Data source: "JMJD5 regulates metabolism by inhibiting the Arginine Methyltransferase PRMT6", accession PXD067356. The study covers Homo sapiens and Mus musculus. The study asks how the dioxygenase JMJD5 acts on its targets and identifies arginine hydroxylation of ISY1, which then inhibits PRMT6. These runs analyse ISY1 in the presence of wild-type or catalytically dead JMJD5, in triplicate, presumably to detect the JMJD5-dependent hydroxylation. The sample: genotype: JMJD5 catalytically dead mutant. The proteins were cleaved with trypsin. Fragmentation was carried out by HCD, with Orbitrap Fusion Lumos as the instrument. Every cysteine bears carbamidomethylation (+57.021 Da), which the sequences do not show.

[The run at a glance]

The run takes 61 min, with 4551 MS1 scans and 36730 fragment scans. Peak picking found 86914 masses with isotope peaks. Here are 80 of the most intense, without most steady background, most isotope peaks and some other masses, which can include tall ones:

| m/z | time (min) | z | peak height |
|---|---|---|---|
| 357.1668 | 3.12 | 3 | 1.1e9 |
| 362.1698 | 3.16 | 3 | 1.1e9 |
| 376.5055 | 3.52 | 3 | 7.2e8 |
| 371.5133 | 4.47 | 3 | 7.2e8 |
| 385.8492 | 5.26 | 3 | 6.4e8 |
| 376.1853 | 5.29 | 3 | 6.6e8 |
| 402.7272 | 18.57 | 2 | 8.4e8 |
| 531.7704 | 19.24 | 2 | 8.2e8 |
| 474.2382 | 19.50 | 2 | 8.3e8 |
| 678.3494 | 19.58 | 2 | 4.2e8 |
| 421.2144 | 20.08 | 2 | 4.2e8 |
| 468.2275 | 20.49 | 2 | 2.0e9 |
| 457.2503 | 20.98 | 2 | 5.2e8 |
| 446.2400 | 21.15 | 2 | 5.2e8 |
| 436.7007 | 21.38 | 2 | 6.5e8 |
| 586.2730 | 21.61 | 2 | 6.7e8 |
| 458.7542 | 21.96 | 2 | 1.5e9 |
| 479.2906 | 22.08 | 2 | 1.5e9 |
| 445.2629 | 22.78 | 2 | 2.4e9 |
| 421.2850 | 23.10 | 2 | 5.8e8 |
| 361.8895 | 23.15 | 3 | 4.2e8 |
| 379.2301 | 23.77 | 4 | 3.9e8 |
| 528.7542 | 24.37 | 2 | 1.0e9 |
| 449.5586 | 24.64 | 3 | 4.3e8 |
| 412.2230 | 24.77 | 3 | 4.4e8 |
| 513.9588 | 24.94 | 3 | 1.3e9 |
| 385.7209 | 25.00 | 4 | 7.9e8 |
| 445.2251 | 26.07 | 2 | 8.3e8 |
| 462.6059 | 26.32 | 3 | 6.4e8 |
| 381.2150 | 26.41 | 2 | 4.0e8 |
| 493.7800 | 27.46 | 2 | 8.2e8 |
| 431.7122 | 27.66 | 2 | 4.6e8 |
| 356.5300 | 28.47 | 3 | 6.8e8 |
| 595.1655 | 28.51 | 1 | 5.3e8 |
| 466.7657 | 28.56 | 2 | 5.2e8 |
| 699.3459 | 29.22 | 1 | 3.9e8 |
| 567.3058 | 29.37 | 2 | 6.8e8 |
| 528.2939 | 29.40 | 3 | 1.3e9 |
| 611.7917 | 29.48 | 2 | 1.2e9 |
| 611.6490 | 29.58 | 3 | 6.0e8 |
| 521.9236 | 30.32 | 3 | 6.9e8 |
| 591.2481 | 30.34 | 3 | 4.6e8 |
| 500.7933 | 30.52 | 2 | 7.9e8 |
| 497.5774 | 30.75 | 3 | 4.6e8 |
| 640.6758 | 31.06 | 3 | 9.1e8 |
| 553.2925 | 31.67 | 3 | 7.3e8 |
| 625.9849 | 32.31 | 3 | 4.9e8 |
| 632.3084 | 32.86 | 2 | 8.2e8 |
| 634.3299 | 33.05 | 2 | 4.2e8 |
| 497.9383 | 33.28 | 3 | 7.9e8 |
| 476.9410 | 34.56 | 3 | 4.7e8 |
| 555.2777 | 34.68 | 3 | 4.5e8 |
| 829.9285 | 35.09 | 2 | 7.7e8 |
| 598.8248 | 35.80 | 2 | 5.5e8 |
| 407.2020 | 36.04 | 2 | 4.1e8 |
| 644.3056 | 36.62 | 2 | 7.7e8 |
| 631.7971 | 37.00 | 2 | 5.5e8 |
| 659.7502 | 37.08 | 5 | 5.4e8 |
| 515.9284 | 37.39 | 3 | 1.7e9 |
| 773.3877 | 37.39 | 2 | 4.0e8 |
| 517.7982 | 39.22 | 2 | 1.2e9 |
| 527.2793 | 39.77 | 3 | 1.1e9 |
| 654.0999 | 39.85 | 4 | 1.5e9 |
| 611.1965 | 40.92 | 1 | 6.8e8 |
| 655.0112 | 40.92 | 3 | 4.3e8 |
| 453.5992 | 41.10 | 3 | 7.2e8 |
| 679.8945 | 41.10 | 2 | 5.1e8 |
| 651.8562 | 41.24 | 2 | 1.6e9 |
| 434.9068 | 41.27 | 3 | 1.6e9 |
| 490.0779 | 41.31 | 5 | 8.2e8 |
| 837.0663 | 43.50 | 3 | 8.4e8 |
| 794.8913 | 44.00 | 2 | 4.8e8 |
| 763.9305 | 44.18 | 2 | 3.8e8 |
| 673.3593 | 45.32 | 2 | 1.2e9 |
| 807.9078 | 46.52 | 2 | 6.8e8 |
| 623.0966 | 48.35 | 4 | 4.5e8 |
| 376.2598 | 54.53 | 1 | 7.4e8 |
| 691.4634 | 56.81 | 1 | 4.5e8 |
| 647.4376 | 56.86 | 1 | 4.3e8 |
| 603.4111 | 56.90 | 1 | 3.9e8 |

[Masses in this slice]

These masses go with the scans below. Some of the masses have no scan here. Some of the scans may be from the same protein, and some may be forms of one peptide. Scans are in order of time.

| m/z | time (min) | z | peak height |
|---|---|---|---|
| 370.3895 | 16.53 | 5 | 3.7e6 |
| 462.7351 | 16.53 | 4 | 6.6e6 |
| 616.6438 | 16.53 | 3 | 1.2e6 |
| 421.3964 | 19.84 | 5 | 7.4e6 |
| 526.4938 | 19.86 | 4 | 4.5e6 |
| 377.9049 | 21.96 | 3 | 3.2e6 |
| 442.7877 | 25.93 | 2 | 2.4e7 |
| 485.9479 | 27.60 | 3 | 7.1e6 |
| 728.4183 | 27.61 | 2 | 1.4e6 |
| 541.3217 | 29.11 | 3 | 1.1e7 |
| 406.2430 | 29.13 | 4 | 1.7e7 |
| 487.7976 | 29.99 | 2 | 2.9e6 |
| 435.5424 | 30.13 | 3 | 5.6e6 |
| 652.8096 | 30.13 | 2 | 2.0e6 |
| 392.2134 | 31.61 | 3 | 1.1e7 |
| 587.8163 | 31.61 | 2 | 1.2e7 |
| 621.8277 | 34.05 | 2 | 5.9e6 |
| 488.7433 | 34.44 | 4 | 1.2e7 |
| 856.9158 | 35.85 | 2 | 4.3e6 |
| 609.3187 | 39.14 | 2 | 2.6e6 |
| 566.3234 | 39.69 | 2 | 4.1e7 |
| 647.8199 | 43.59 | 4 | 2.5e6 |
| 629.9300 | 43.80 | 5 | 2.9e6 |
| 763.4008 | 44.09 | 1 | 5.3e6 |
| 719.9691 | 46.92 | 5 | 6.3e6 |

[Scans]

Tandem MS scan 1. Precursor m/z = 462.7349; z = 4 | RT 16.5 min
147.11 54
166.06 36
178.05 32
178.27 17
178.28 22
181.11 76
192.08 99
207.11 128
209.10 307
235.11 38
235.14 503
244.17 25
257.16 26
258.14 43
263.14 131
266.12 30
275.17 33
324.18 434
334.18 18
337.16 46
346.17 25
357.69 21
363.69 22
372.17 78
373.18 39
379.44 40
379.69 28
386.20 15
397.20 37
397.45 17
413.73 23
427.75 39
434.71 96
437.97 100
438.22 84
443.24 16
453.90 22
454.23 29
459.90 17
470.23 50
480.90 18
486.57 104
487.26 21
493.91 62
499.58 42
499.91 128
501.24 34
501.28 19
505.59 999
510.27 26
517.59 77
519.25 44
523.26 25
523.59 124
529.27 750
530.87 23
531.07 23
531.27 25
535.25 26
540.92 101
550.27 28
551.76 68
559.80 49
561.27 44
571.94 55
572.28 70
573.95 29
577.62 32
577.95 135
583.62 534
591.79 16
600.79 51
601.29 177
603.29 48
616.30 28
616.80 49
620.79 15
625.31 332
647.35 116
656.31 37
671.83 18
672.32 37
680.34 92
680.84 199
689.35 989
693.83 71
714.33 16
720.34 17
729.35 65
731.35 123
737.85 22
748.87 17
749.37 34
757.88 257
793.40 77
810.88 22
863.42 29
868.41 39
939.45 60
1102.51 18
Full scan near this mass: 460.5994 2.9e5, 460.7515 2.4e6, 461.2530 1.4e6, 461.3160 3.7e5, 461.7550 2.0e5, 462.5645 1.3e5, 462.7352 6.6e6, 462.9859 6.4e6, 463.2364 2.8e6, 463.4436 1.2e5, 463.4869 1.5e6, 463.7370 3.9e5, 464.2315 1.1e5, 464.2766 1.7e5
Peaks accounted for:
147.11,y1
275.17,y2
647.35,y5
324.18,y5(2+)
863.42,y7
510.27,y8(2+)
559.80,y9(2+)
689.35,y11(2+)
459.90,y11(3+)
757.88,y12(2+)
505.59,y12(3+)
379.44,y12(4+)
793.40,y13(2+)
529.27,y13(3+)
397.20,y13(4+)
583.62,y14(3+)
437.97,y14(4+)
263.14,b2
334.18,b3
601.29,b10(2+)
257.16,y2-H2O
258.14,y2-NH3
386.20,y3-H2O
680.34,y11-H2O(2+)
680.84,y11-NH3(2+)
748.87,y12-H2O(2+)
749.37,y12-NH3(2+)
235.14,a2
181.11,AH-CO internal
207.11,YA-CO internal
209.10,AH internal
235.11,YA internal
266.12,HQ internal
337.16,AHQ internal
372.17,YAH internal
373.18,RTD internal
501.24,SREQ internal
379.69,y12(4+) 13C
397.45,y13(4+) 13C
438.22,y14(4+) 13C
Candidate: VYAHQMVRTDSREQK
Match probability: 0.99
Next best: -
Protein: DNA mismatch repair protein Mlh1 (MLH1, P40692)

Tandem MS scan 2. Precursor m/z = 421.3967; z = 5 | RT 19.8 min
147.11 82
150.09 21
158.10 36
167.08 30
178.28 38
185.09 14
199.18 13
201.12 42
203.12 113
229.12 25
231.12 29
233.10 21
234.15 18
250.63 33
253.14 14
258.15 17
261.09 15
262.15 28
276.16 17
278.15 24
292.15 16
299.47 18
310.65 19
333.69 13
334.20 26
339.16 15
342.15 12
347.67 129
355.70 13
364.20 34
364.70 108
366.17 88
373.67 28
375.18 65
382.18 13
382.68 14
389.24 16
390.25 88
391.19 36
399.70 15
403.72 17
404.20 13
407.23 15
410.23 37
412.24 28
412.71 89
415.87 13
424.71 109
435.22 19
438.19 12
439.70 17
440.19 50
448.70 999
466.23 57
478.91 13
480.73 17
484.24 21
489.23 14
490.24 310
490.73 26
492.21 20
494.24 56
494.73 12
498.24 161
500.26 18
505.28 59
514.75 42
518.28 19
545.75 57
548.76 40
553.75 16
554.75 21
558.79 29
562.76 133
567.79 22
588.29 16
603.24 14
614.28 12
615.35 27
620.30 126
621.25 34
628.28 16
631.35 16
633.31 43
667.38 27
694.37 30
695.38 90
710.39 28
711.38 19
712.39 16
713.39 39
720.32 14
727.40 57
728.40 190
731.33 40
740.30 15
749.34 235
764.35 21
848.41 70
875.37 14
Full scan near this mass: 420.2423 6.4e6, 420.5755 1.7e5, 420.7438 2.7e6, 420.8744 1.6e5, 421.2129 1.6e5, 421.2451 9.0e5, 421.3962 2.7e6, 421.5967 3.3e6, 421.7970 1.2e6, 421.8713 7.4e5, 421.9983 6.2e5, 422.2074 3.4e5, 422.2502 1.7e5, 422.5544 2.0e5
Peaks accounted for:
147.11,y1
390.25,y3
505.28,y4
253.14,y4(2+)
620.30,y5
310.65,y5(2+)
749.34,y6
375.18,y6(2+)
848.41,y7
424.71,y7(2+)
554.75,y9(2+)
347.67,b5(2+)
391.19,b6(2+)
448.70,b7(2+)
299.47,b7(3+)
498.24,b8(2+)
562.76,b9(2+)
628.28,b10(2+)
731.33,y6-H2O
366.17,y6-H2O(2+)
545.75,y9-H2O(2+)
276.16,b2-H2O
339.16,b5-NH3(2+)
764.35,b6-NH3
382.18,b6-H2O(2+)
439.70,b7-H2O(2+)
440.19,b7-NH3(2+)
489.23,b8-H2O(2+)
553.75,b9-H2O(2+)
201.12,VE-CO internal
203.12,MV-CO internal
229.12,VE internal
231.12,MV internal
233.10,EM-CO internal
261.09,EM internal
Candidate: RHREDSDVEMVEDDSRK
Match probability: 0.99
Next best: -
Protein: DNA mismatch repair protein Mlh1 (MLH1, P40692)

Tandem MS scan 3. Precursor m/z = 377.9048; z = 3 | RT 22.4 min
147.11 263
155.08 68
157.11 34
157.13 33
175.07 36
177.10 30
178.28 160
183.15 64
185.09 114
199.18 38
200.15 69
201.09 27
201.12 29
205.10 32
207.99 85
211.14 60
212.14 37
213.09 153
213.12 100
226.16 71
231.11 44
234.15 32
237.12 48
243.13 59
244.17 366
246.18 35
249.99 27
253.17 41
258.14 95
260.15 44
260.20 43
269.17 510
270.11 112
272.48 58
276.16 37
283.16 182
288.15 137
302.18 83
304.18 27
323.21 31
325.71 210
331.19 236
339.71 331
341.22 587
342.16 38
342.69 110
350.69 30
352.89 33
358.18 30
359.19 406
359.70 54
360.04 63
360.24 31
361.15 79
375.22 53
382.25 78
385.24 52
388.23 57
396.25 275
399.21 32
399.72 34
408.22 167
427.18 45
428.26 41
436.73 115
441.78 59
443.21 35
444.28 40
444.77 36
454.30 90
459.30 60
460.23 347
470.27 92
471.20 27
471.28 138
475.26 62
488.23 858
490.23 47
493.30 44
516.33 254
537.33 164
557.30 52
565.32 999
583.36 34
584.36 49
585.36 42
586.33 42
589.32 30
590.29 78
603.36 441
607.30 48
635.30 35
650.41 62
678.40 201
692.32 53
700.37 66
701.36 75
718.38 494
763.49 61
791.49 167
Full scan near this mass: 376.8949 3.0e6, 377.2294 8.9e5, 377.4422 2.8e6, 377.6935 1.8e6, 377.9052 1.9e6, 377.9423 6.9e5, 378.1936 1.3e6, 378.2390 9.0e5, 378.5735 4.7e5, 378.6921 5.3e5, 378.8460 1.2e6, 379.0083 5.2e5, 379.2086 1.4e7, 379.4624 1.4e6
Peaks accounted for:
147.11,y1
244.17,y2
341.22,y3
454.30,y4
428.26,b4
565.32,b5
283.16,b5(2+)
678.40,b6
339.71,b6(2+)
791.49,b7
396.25,b7(2+)
444.77,b8(2+)
493.30,b9(2+)
226.16,y2-H2O
323.21,y3-H2O
331.19,b6-NH3(2+)
157.13,a2
537.33,a5
650.41,a6
763.49,a7
Candidate: ALRSHILPPK
Match probability: 0.98
Next best: -
Protein: DNA mismatch repair protein Mlh1 (MLH1, P40692)

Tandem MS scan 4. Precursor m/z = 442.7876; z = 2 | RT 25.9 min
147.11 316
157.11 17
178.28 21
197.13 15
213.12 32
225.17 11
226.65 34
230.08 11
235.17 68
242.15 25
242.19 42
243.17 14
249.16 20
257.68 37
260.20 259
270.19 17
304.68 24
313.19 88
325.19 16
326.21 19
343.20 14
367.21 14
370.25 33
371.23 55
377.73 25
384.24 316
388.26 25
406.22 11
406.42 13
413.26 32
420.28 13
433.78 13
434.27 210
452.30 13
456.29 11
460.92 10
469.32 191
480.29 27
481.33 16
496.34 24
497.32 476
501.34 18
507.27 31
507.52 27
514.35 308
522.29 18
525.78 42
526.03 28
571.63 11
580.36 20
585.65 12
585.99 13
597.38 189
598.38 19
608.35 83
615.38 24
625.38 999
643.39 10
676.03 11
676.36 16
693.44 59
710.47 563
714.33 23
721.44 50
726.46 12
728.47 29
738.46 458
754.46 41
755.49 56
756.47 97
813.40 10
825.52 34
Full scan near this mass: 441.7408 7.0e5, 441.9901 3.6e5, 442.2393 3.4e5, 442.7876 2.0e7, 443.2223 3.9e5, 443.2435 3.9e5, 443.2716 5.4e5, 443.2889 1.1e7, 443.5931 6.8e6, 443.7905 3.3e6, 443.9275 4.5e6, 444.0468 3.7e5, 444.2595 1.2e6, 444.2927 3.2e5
Peaks accounted for:
147.11,y1
260.20,y2
388.26,y3
501.34,y4
615.38,y5
728.47,y6
270.19,b2
384.24,b3
497.32,b4
249.16,b4(2+)
625.38,b5
313.19,b5(2+)
738.46,b6
242.19,y2-H2O
243.17,y2-NH3
370.25,y3-H2O
371.23,y3-NH3
367.21,b3-NH3
480.29,b4-NH3
608.35,b5-NH3
304.68,b5-NH3(2+)
721.44,b6-NH3
469.32,a4
597.38,a5
710.47,a6
433.78,precursor-H2O(2+)
434.27,precursor-NH3(2+)
242.15,IQ internal
Candidate: RLNIQLK
Match probability: 0.99
Next best: -
Protein: Partitioning defective 3 homolog (PARD3, Q8TEW0)

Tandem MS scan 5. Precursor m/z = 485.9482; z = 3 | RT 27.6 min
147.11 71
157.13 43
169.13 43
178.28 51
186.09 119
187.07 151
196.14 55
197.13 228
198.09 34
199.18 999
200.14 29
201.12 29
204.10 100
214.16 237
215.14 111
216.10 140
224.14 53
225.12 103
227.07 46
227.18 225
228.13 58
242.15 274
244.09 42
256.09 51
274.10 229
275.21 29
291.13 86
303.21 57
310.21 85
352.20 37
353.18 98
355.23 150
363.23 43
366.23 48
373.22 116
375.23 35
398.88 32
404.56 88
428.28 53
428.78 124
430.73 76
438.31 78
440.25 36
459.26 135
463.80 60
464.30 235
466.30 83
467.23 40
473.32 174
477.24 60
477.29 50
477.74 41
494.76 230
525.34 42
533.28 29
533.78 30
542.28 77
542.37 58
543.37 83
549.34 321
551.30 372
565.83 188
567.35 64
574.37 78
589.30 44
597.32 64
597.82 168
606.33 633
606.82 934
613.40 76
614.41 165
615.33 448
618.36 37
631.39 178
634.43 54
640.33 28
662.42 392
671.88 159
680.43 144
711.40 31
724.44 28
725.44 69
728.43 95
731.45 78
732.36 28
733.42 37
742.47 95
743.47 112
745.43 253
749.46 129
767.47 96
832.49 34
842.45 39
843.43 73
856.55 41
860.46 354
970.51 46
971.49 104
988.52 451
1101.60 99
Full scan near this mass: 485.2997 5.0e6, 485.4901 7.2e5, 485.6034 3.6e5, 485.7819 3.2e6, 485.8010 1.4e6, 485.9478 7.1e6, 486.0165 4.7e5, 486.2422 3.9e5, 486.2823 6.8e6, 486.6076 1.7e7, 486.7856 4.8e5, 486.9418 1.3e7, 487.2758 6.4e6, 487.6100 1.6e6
Peaks accounted for:
147.11,y1
303.21,y2
473.32,y4
574.37,y5
631.39,y6
745.43,y7
373.22,y7(2+)
860.46,y8
430.73,y8(2+)
988.52,y9
494.76,y9(2+)
1101.60,y10
551.30,y10(2+)
615.33,y11(2+)
671.88,y12(2+)
227.18,b2
355.23,b3
711.40,b6
200.14,y3-NH3(2+)
842.45,y8-H2O
843.43,y8-NH3
970.51,y9-H2O
971.49,y9-NH3
606.33,y11-H2O(2+)
606.82,y11-NH3(2+)
199.18,a2
198.09,GTG-H2O internal
214.16,IQ-CO internal
216.10,GTG internal
242.15,IQ internal
244.09,QD internal
Candidate: LIQIQDNGTGIRK
Match probability: 0.99
Next best: -
Protein: DNA mismatch repair protein Mlh1 (MLH1, P40692)

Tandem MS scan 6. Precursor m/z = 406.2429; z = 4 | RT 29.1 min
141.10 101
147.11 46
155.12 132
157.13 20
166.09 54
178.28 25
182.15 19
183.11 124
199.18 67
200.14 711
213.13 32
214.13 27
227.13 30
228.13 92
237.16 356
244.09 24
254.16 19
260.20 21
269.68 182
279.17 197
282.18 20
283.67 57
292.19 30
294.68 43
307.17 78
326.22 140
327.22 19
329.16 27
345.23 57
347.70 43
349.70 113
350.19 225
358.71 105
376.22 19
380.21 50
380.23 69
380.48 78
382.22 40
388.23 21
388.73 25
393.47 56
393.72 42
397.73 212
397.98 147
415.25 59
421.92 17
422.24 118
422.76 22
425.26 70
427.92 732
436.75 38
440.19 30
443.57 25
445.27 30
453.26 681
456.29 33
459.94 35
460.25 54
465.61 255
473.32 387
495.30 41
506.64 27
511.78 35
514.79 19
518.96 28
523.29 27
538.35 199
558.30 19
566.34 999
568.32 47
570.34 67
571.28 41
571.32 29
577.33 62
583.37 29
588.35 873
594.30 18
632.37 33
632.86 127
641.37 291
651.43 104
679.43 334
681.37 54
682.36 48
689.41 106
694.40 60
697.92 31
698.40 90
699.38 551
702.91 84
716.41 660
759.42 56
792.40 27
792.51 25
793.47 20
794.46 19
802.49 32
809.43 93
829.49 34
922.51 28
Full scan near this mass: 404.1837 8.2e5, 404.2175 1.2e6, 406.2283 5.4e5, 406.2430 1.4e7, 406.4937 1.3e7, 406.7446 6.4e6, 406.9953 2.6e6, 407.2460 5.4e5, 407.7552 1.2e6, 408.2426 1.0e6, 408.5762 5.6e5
Peaks accounted for:
147.11,y1
260.20,y2
473.32,y4
237.16,y4(2+)
588.35,y5
294.68,y5(2+)
716.41,y6
358.71,y6(2+)
829.49,y7
415.25,y7(2+)
514.79,y10(2+)
641.37,y12(2+)
427.92,y12(3+)
697.92,y13(2+)
465.61,y13(3+)
228.13,b2
793.47,b8
456.29,y4-NH3
570.34,y5-H2O
571.32,y5-NH3
698.40,y6-H2O
699.38,y6-NH3
349.70,y6-H2O(2+)
350.19,y6-NH3(2+)
632.37,y12-H2O(2+)
632.86,y12-NH3(2+)
689.41,y13-NH3(2+)
388.23,b8-H2O(2+)
388.73,b8-NH3(2+)
445.27,b9-NH3(2+)
200.14,a2
214.13,RG internal
244.09,QD internal
254.16,PR internal
327.22,GRL internal
329.16,DGR internal
382.22,PRGA internal
453.26,PRGAA internal
566.34,PRGAAI internal
Candidate: NILPRGAAIQDGRLK
Match probability: 0.99
Next best: -
Protein: Partitioning defective 3 homolog (PARD3, Q8TEW0)

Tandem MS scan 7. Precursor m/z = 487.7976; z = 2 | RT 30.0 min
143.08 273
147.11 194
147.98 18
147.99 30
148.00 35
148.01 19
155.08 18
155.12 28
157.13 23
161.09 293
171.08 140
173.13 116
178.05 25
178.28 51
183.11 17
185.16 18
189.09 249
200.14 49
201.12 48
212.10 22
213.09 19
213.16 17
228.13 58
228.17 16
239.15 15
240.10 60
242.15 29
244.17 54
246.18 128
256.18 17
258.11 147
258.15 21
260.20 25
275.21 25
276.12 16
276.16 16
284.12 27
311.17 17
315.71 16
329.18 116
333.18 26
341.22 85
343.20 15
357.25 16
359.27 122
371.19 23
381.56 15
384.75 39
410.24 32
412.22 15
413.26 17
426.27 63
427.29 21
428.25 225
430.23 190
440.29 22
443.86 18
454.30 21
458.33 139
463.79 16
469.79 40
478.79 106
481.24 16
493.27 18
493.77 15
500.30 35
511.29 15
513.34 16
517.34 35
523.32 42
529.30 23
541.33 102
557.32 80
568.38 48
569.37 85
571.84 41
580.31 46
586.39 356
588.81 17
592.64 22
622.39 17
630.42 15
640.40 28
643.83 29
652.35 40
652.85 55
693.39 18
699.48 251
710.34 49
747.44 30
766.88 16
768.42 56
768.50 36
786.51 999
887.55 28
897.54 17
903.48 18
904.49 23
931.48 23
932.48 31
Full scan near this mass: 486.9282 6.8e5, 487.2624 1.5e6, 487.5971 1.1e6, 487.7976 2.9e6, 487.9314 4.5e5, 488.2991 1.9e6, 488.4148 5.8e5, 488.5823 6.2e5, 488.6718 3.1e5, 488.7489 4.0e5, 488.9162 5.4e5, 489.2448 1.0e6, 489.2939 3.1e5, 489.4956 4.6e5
Peaks accounted for:
147.11,y1
246.18,y2
359.27,y3
458.33,y4
586.39,y5
699.48,y6
786.51,y7
887.55,y8
189.09,b2
276.12,b3
228.17,y2-H2O
569.37,y5-NH3
768.50,y7-H2O
384.75,y7-H2O(2+)
171.08,b2-H2O
258.11,b3-H2O
371.19,b4-H2O
161.09,a2
478.79,precursor-H2O(2+)
173.13,SI-CO internal
183.11,SI-H2O internal
185.16,VI-CO internal
200.14,QV-CO internal
201.12,SI internal
213.16,VI internal
228.13,QV internal
242.15,IQ internal
311.17,SIQ-H2O internal
329.18,SIQ internal
341.22,IQV internal
428.25,SIQV internal
430.23,TSIQ internal
440.29,QVIV internal
454.30,IQVI internal
Candidate: STSIQVIVK
Match probability: 0.99
Next best: -
Protein: DNA mismatch repair protein Mlh1 (MLH1, P40692)

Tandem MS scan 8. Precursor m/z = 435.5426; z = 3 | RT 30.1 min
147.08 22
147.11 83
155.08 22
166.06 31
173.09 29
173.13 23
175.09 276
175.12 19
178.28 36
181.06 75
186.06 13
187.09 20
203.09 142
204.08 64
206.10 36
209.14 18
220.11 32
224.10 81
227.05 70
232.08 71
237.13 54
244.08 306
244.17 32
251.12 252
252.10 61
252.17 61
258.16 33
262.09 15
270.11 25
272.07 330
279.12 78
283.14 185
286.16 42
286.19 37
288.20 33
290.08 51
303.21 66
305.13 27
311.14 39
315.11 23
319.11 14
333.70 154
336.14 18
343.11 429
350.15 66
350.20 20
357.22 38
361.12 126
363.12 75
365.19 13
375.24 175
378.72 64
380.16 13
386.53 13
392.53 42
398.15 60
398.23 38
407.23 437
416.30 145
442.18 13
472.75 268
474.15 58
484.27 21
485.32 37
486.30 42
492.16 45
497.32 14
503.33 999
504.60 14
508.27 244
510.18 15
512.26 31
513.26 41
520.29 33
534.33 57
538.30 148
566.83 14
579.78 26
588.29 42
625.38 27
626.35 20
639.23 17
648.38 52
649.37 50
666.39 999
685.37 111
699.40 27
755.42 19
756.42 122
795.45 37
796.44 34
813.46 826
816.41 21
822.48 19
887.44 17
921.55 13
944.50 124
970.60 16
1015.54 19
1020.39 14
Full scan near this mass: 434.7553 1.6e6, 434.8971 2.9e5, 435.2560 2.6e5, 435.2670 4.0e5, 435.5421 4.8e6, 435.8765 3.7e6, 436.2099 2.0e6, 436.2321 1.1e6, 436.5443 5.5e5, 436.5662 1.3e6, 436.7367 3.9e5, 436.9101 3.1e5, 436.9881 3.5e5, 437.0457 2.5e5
Peaks accounted for:
147.11,y1
303.21,y2
416.30,y3
503.33,y4
252.17,y4(2+)
666.39,y5
333.70,y5(2+)
813.46,y6
407.23,y6(2+)
944.50,y7
472.75,y7(2+)
1015.54,y8
508.27,y8(2+)
588.29,y9(2+)
392.53,y9(3+)
290.08,b2
361.12,b3
492.16,b4
639.23,b5
286.19,y2-NH3
485.32,y4-H2O
486.30,y4-NH3
648.38,y5-H2O
649.37,y5-NH3
795.45,y6-H2O
796.44,y6-NH3
398.23,y6-H2O(2+)
579.78,y9-NH3(2+)
272.07,b2-H2O
343.11,b3-H2O
474.15,b4-H2O
262.09,a2
175.09,AM-CO internal
203.09,AM internal
204.08,CA-CO internal
232.08,CA internal
251.12,MF-CO internal
279.12,MF internal
283.14,FY-CO internal
311.14,FY internal
350.15,AMF internal
357.22,SIR internal
363.12,CAM internal
442.18,MFY internal
510.18,CAMF internal
520.29,YSIR internal
Candidate: ECAMFYSIRK
Match probability: 0.99
Next best: -
Protein: DNA mismatch repair protein Mlh1 (MLH1, P40692)

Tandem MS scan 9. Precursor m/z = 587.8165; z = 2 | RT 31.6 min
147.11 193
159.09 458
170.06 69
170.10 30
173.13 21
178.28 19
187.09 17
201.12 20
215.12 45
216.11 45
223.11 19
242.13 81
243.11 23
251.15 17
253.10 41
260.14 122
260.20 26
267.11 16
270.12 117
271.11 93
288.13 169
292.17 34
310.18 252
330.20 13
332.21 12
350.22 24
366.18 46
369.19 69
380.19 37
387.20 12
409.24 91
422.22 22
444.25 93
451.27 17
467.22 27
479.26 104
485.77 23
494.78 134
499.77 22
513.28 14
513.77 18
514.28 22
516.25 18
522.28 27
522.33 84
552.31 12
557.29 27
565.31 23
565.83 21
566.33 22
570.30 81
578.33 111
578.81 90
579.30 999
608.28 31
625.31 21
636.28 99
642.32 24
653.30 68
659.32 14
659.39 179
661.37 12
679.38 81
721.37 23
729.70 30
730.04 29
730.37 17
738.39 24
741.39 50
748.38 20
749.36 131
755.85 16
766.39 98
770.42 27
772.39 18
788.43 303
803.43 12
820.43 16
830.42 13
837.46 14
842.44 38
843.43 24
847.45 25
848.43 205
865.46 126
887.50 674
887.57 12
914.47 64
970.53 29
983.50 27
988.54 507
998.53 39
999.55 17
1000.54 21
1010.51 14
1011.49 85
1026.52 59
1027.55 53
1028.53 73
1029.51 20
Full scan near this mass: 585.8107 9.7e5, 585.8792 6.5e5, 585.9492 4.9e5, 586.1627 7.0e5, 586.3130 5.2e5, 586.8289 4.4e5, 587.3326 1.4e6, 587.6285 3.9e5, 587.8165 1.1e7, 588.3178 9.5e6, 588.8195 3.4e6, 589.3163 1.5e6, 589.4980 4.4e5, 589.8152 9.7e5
Peaks accounted for:
147.11,y1
310.18,y2
409.24,y3
522.33,y4
659.39,y5
330.20,y5(2+)
788.43,y6
887.50,y7
444.25,y7(2+)
988.54,y8
494.78,y8(2+)
288.13,b2
387.20,b3
516.25,b4
653.30,b5
766.39,b6
865.46,b7
1028.53,b8
292.17,y2-H2O
770.42,y6-H2O
970.53,y8-H2O
485.77,y8-H2O(2+)
270.12,b2-H2O
369.19,b3-H2O
748.38,b6-H2O
847.45,b7-H2O
1010.51,b8-H2O
260.14,a2
625.31,a5
738.39,a6
837.46,a7
578.81,precursor-H2O(2+)
579.30,precursor-NH3(2+)
173.13,TV-CO internal
201.12,TV internal
251.15,HI internal
267.11,EH internal
350.22,HIV internal
366.18,VEH internal
380.19,EHI internal
467.22,TVEH internal
479.26,VEHI internal
513.28,HIVY internal
159.09,imm W
Candidate: WTVEHIVYK
Match probability: 0.99
Next best: -
Protein: DNA mismatch repair protein Mlh1 (MLH1, P40692)

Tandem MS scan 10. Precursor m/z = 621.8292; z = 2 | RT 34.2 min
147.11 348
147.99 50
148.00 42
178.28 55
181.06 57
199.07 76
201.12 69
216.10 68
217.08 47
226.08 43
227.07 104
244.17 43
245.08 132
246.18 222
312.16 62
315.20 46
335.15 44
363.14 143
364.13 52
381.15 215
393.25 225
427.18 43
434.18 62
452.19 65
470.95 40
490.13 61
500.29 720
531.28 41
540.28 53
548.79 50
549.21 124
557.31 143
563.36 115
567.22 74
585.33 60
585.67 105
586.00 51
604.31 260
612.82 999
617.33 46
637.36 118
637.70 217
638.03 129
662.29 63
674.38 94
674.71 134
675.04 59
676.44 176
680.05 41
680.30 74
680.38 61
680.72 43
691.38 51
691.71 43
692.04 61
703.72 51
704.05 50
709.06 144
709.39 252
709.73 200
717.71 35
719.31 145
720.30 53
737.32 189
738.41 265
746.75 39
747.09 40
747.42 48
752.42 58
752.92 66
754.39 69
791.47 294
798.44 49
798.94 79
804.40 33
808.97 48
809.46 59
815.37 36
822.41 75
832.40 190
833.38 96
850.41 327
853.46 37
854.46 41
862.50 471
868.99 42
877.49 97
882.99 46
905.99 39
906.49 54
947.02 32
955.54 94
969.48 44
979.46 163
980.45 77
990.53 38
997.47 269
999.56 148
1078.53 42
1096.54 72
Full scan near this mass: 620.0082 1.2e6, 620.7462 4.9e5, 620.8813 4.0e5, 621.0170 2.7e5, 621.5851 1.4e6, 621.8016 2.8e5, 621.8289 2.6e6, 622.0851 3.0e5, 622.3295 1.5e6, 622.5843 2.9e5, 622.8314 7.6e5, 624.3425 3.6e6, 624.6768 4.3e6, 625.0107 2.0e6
Peaks accounted for:
147.11,y1
246.18,y2
393.25,y3
563.36,y5
676.44,y6
791.47,y7
862.50,y8
999.56,y9
500.29,y9(2+)
557.31,y10(2+)
381.15,b3
452.19,b4
567.22,b5
680.30,b6
737.32,b7
850.41,b8
997.47,b9
1096.54,b10
548.79,y10-NH3(2+)
226.08,b2-H2O
227.07,b2-NH3
363.14,b3-H2O
364.13,b3-NH3
434.18,b4-H2O
549.21,b5-H2O
662.29,b6-H2O
719.31,b7-H2O
720.30,b7-NH3
832.40,b8-H2O
833.38,b8-NH3
979.46,b9-H2O
980.45,b9-NH3
1078.53,b10-H2O
216.10,a2
822.41,a8
969.48,a9
612.82,precursor-H2O(2+)
Candidate: ENHADLGIFVK
Match probability: 0.99
Next best: -
Protein: Partitioning defective 3 homolog (PARD3, Q8TEW0)

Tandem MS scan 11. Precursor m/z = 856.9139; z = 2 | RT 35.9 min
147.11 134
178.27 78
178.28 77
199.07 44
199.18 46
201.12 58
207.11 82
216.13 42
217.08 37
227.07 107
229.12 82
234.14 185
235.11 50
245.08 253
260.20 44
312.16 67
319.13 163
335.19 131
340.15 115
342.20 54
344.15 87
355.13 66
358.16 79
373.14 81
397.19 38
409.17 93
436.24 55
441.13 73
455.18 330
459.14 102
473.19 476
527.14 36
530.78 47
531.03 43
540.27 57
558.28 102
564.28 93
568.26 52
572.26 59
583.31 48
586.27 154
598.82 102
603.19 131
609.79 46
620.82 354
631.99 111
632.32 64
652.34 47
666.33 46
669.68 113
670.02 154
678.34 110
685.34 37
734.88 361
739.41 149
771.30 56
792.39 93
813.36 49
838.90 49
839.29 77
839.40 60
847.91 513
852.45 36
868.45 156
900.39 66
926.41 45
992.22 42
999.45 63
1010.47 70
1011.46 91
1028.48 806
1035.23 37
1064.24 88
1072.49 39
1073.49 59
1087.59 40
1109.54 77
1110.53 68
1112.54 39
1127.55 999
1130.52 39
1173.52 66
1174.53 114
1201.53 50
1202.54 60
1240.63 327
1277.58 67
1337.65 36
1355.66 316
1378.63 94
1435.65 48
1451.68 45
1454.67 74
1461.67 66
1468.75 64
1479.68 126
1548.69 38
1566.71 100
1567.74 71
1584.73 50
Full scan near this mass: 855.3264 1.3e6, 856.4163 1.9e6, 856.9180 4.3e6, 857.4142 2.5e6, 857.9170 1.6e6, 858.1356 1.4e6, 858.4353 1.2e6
Peaks accounted for:
147.11,y1
234.14,y2
335.19,y3
436.24,y4
583.31,y5
739.41,y6
868.45,y7
1028.48,y8
1127.55,y9
564.28,y9(2+)
1240.63,y10
620.82,y10(2+)
1355.66,y11
678.34,y11(2+)
1468.75,y12
734.88,y12(2+)
792.39,y13(2+)
245.08,b2
358.16,b3
473.19,b4
586.27,b5
685.34,b6
1130.52,b9
1277.58,b10
1378.63,b11
1479.68,b12
1566.71,b13
216.13,y2-H2O
1010.47,y8-H2O
1011.46,y8-NH3
1109.54,y9-H2O
1110.53,y9-NH3
1337.65,y11-H2O
227.07,b2-H2O
340.15,b3-H2O
455.18,b4-H2O
568.26,b5-H2O
1461.67,b12-H2O
1548.69,b13-H2O
217.08,a2
558.28,a5
1451.68,a12
847.91,precursor-H2O(2+)
201.12,DL-CO internal
229.12,DL internal
342.20,LDI internal
344.15,DLD internal
Candidate: EDLDIVCERFTTSK
Match probability: 0.99
Next best: -
Protein: DNA mismatch repair protein Mlh1 (MLH1, P40692)

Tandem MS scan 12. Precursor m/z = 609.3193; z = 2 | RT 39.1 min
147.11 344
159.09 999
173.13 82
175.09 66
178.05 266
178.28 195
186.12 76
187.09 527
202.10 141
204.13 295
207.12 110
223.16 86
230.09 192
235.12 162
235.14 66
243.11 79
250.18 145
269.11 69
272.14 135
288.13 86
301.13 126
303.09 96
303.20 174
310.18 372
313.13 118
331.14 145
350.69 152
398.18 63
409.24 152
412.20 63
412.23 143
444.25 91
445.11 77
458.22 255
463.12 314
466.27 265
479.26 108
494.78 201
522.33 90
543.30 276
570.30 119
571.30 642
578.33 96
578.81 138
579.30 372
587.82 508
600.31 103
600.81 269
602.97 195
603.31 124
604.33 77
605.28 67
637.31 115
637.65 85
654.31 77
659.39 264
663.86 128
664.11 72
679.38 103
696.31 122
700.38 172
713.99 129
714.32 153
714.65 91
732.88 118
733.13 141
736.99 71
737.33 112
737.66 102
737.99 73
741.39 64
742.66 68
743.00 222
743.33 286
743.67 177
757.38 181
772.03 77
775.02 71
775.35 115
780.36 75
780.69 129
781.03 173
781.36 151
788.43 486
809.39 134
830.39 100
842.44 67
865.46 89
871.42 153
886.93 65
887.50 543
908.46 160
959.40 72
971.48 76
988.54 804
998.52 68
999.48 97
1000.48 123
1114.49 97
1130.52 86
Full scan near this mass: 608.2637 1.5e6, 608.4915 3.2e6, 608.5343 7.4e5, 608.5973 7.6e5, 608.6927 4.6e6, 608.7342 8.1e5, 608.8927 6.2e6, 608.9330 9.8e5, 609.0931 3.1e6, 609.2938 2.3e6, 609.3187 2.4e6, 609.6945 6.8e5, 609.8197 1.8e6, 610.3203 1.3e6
Relative to scan 9, the neutral mass is about 43.01 Da heavier. The peaks in common include scan 9's y3, y4, y5, y6, y7, y7(2+), y8 and y8(2+). Shifted by that mass: that scan's b2 to 331.14, b5 to 696.31, b6 to 809.39, b7 to 908.46.
Peaks accounted for:
147.11,y1
310.18,y2
409.24,y3
522.33,y4
659.39,y5
788.43,y6
887.50,y7
444.25,y7(2+)
988.54,y8
494.78,y8(2+)
230.09,b1
331.14,b2
696.31,b5
809.39,b6
908.46,b7
313.13,b2-H2O
412.20,b3-H2O
202.10,a1
600.31,precursor-H2O(2+)
600.81,precursor-NH3(2+)
479.26,VEHI internal
159.09,imm W
Candidate: [Carbamyl]-WTVEHIVYK
Match probability: 0.85
Next best: other, 0.15
Protein: DNA mismatch repair protein Mlh1 (MLH1, P40692)

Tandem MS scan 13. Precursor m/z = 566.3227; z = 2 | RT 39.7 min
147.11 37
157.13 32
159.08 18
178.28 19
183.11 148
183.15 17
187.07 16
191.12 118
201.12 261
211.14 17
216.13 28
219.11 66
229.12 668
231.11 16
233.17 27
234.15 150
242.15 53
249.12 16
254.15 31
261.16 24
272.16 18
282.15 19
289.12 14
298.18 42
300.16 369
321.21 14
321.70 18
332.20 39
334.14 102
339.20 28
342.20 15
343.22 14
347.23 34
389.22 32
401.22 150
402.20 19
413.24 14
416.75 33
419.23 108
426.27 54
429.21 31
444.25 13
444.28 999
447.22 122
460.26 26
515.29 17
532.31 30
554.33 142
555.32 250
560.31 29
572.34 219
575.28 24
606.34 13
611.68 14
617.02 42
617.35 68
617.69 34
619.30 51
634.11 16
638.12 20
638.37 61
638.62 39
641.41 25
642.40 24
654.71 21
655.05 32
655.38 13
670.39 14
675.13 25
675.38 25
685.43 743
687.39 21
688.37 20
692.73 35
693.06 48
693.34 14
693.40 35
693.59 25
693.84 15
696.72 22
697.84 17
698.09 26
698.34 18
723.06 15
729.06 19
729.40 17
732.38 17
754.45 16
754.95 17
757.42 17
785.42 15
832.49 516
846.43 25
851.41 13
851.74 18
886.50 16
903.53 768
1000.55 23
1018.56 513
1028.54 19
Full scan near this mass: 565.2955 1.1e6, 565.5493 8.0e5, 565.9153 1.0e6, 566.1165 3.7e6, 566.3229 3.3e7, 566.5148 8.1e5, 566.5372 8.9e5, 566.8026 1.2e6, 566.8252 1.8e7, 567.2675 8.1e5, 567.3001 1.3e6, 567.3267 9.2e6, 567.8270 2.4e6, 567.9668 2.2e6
Peaks accounted for:
147.11,y1
234.15,y2
347.23,y3
444.28,y4
572.34,y5
685.43,y6
343.22,y6(2+)
832.49,y7
416.75,y7(2+)
903.53,y8
1018.56,y9
229.12,b2
300.16,b3
447.22,b4
560.31,b5
688.37,b6
785.42,b7
216.13,y2-H2O
426.27,y4-H2O
554.33,y5-H2O
555.32,y5-NH3
886.50,y8-NH3
1000.55,y9-H2O
282.15,b3-H2O
429.21,b4-H2O
201.12,a2
272.16,a3
419.23,a4
532.31,a5
757.42,a7
159.08,DA-CO internal
183.15,PL-CO internal
187.07,DA internal
191.12,AF-CO internal
211.14,PL internal
219.11,AF internal
233.17,FL-CO internal
242.15,LQ internal
261.16,FL internal
298.18,PLS internal
332.20,AFL internal
334.14,DAF internal
339.20,LQP internal
389.22,FLQ internal
460.26,AFLQ internal
Candidate: LDAFLQPLSK
Match probability: 0.99
Next best: -
Protein: DNA mismatch repair protein Mlh1 (MLH1, P40692)

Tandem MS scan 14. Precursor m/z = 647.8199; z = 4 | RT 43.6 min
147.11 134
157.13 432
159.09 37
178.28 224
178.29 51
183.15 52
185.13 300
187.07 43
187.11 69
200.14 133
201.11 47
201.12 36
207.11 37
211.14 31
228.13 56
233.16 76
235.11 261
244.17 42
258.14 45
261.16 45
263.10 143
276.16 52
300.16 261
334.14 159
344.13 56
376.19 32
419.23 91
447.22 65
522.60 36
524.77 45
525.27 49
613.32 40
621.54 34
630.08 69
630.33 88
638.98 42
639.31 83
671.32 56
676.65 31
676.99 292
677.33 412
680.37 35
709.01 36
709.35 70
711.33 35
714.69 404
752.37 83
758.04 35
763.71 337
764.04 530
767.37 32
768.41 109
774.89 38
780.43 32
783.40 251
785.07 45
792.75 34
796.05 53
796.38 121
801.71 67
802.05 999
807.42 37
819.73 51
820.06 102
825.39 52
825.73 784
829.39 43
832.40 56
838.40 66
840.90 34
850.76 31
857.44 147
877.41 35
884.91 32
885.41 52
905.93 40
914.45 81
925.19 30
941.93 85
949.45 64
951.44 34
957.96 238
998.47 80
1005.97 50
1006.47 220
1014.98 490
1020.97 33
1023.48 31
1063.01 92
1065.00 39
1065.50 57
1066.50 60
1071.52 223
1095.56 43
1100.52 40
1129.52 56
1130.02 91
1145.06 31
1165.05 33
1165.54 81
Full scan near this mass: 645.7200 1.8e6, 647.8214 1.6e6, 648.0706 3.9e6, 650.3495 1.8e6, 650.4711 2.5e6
Peaks accounted for:
147.11,y1
276.16,y2
783.40,y13(2+)
522.60,y13(3+)
840.90,y14(2+)
914.45,y15(2+)
957.96,y16(2+)
638.98,y16(3+)
1014.98,y17(2+)
676.99,y17(3+)
1071.52,y18(2+)
714.69,y18(3+)
1145.06,y19(2+)
763.71,y19(3+)
802.05,y20(3+)
825.73,y21(3+)
185.13,b2
300.16,b3
447.22,b4
1023.48,b9
258.14,y2-H2O
774.89,y13-NH3(2+)
832.40,y14-NH3(2+)
905.93,y15-NH3(2+)
949.45,y16-NH3(2+)
1005.97,y17-H2O(2+)
1063.01,y18-NH3(2+)
157.13,a2
419.23,a4
187.07,AD internal
200.14,LN-CO internal
207.11,SF-CO internal
228.13,LN internal
233.16,FL-CO internal
235.11,SF internal
261.16,FL internal
263.10,DF internal
334.14,ADF internal
376.19,DFL internal
639.31,y16(3+) 13C
677.33,y17(3+) 13C
764.04,y19(3+) 13C
Candidate: IADFLNSFDMSCRSRLATLNEK
Match probability: 0.99
Next best: -
Protein: Protein BRICK1 (BRK1, Q8WUW1)

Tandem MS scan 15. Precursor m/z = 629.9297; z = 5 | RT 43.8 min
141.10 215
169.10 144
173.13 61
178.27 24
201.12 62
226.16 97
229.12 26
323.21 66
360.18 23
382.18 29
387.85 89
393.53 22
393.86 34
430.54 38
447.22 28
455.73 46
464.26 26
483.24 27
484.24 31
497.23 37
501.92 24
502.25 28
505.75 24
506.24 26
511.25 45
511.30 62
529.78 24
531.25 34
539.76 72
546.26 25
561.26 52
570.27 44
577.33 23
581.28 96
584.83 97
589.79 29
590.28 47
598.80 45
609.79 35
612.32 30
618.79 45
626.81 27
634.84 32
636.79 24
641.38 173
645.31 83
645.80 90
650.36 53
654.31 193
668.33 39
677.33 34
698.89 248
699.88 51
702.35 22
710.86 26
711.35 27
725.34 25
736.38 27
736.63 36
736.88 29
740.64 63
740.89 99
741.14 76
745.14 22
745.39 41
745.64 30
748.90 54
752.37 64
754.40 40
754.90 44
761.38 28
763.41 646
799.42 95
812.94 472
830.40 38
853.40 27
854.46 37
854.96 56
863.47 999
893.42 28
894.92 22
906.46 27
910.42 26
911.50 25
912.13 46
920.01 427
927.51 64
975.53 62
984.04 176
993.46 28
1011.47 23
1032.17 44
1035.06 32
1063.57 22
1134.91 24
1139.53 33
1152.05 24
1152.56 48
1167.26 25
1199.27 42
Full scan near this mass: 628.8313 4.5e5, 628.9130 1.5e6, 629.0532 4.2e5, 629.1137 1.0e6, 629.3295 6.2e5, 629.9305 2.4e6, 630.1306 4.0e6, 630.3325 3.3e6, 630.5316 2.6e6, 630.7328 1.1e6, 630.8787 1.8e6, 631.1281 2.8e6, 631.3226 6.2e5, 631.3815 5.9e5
Peaks accounted for:
511.30,y8(2+)
584.83,y9(2+)
641.38,y10(2+)
698.89,y11(2+)
763.41,y12(2+)
812.94,y13(2+)
863.47,y14(2+)
920.01,y15(2+)
984.04,y16(2+)
169.10,b2
893.42,b9
447.22,b9(2+)
511.25,b10(2+)
539.76,b11(2+)
590.28,b12(2+)
654.31,b13(2+)
710.86,b14(2+)
761.38,b15(2+)
754.40,y12-H2O(2+)
754.90,y12-NH3(2+)
854.46,y14-H2O(2+)
854.96,y14-NH3(2+)
911.50,y15-NH3(2+)
975.53,y16-NH3(2+)
531.25,b11-NH3(2+)
581.28,b12-H2O(2+)
645.31,b13-H2O(2+)
645.80,b13-NH3(2+)
702.35,b14-NH3(2+)
752.37,b15-H2O(2+)
141.10,a2
173.13,TV-CO internal
201.12,TV internal
226.16,PK internal
229.12,VE internal
323.21,PPK internal
483.24,PKPC internal
711.35,b14(2+) 13C
Candidate: APPKPCAGNQGTQITVEDLFYNIATRRK
Match probability: 0.90
Next best: -
Protein: DNA mismatch repair protein Mlh1 (MLH1, P40692)

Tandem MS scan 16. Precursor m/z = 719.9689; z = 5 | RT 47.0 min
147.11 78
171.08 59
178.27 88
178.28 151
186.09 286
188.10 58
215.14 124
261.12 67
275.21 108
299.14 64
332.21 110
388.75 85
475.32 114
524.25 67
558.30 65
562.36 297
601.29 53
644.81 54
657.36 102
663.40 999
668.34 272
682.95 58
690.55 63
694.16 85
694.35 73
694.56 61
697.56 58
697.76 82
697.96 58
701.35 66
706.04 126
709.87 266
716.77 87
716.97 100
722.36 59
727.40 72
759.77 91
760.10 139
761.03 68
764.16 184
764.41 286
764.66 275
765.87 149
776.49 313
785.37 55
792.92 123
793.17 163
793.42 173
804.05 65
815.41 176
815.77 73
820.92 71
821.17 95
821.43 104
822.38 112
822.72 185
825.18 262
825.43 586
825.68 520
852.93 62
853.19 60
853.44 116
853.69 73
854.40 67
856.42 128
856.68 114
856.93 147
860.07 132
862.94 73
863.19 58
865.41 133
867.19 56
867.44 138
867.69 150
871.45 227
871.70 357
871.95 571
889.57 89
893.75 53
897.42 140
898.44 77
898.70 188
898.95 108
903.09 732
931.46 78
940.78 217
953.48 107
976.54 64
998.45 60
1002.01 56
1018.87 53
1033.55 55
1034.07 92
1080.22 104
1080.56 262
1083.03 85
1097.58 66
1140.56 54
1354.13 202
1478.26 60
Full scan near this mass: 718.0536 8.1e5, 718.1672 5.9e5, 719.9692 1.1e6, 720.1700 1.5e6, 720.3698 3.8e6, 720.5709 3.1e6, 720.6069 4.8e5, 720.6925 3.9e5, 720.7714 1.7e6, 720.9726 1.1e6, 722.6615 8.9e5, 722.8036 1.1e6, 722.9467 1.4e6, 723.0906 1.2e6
Peaks accounted for:
147.11,y1
275.21,y2
475.32,y4
562.36,y5
663.40,y6
332.21,y6(2+)
776.49,y7
388.75,y7(2+)
889.57,y8
1033.55,y17(2+)
1097.58,y18(2+)
171.08,b2
299.14,b3
765.87,b13(2+)
822.38,b20(3+)
860.07,b21(3+)
1354.13,b22(2+)
903.09,b22(3+)
940.78,b23(3+)
822.72,b20(3+) 13C
Candidate: [Acetyl]-AGQEDPVQREIHQDWANREYIEIITSSIKK
Match probability: 0.90
Next best: -
Protein: Protein BRICK1 (BRK1, Q8WUW1)

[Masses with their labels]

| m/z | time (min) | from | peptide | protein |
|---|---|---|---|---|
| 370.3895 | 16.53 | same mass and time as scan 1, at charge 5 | VYAHQMVRTDSREQK | MLH1 |
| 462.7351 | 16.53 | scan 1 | VYAHQMVRTDSREQK | MLH1 |
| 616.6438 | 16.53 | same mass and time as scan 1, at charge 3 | VYAHQMVRTDSREQK | MLH1 |
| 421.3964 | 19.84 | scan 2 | RHREDSDVEMVEDDSRK | MLH1 |
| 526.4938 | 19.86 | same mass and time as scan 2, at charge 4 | RHREDSDVEMVEDDSRK | MLH1 |
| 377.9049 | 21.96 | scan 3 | ALRSHILPPK | MLH1 |
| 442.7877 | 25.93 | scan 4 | RLNIQLK | PARD3 |
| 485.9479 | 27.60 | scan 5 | LIQIQDNGTGIRK | MLH1 |
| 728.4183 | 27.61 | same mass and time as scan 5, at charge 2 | LIQIQDNGTGIRK | MLH1 |
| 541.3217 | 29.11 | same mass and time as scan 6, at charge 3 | NILPRGAAIQDGRLK | PARD3 |
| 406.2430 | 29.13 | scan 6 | NILPRGAAIQDGRLK | PARD3 |
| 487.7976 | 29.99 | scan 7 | STSIQVIVK | MLH1 |
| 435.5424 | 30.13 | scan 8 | ECAMFYSIRK | MLH1 |
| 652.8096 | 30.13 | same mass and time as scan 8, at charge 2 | ECAMFYSIRK | MLH1 |
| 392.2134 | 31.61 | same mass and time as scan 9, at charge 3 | WTVEHIVYK | MLH1 |
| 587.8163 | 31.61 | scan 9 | WTVEHIVYK | MLH1 |
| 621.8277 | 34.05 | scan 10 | ENHADLGIFVK | PARD3 |
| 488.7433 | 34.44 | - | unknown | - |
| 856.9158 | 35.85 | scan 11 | EDLDIVCERFTTSK | MLH1 |
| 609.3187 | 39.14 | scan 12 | [Carbamyl]-WTVEHIVYK | MLH1 |
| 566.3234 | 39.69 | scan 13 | LDAFLQPLSK | MLH1 |
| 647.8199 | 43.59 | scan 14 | IADFLNSFDMSCRSRLATLNEK | BRK1 |
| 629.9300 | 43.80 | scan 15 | APPKPCAGNQGTQITVEDLFYNIATRRK | MLH1 |
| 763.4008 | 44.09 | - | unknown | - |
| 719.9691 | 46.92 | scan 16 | [Acetyl]-AGQEDPVQREIHQDWANREYIEIITSSIKK | BRK1 |

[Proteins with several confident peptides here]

- Scans 1, 2, 3, 5, 7, 8, 9, 11, 12, 13 and 15: 10 peptides of DNA mismatch repair protein Mlh1 (MLH1, P40692). These scans cover residues 44-52, 58-84, 137-164, 378-402, 472-488, 679-688 and 714-732 of its 756 residues.
- Scans 4, 6 and 10: 3 peptides of Partitioning defective 3 homolog (PARD3, Q8TEW0). These scans cover residues 459-465, 492-506 and 612-622 of its 1356 residues.
- Scans 14 and 16: 2 peptides of Protein BRICK1 (BRK1, Q8WUW1). These scans cover residues 2-53 of its 75 residues.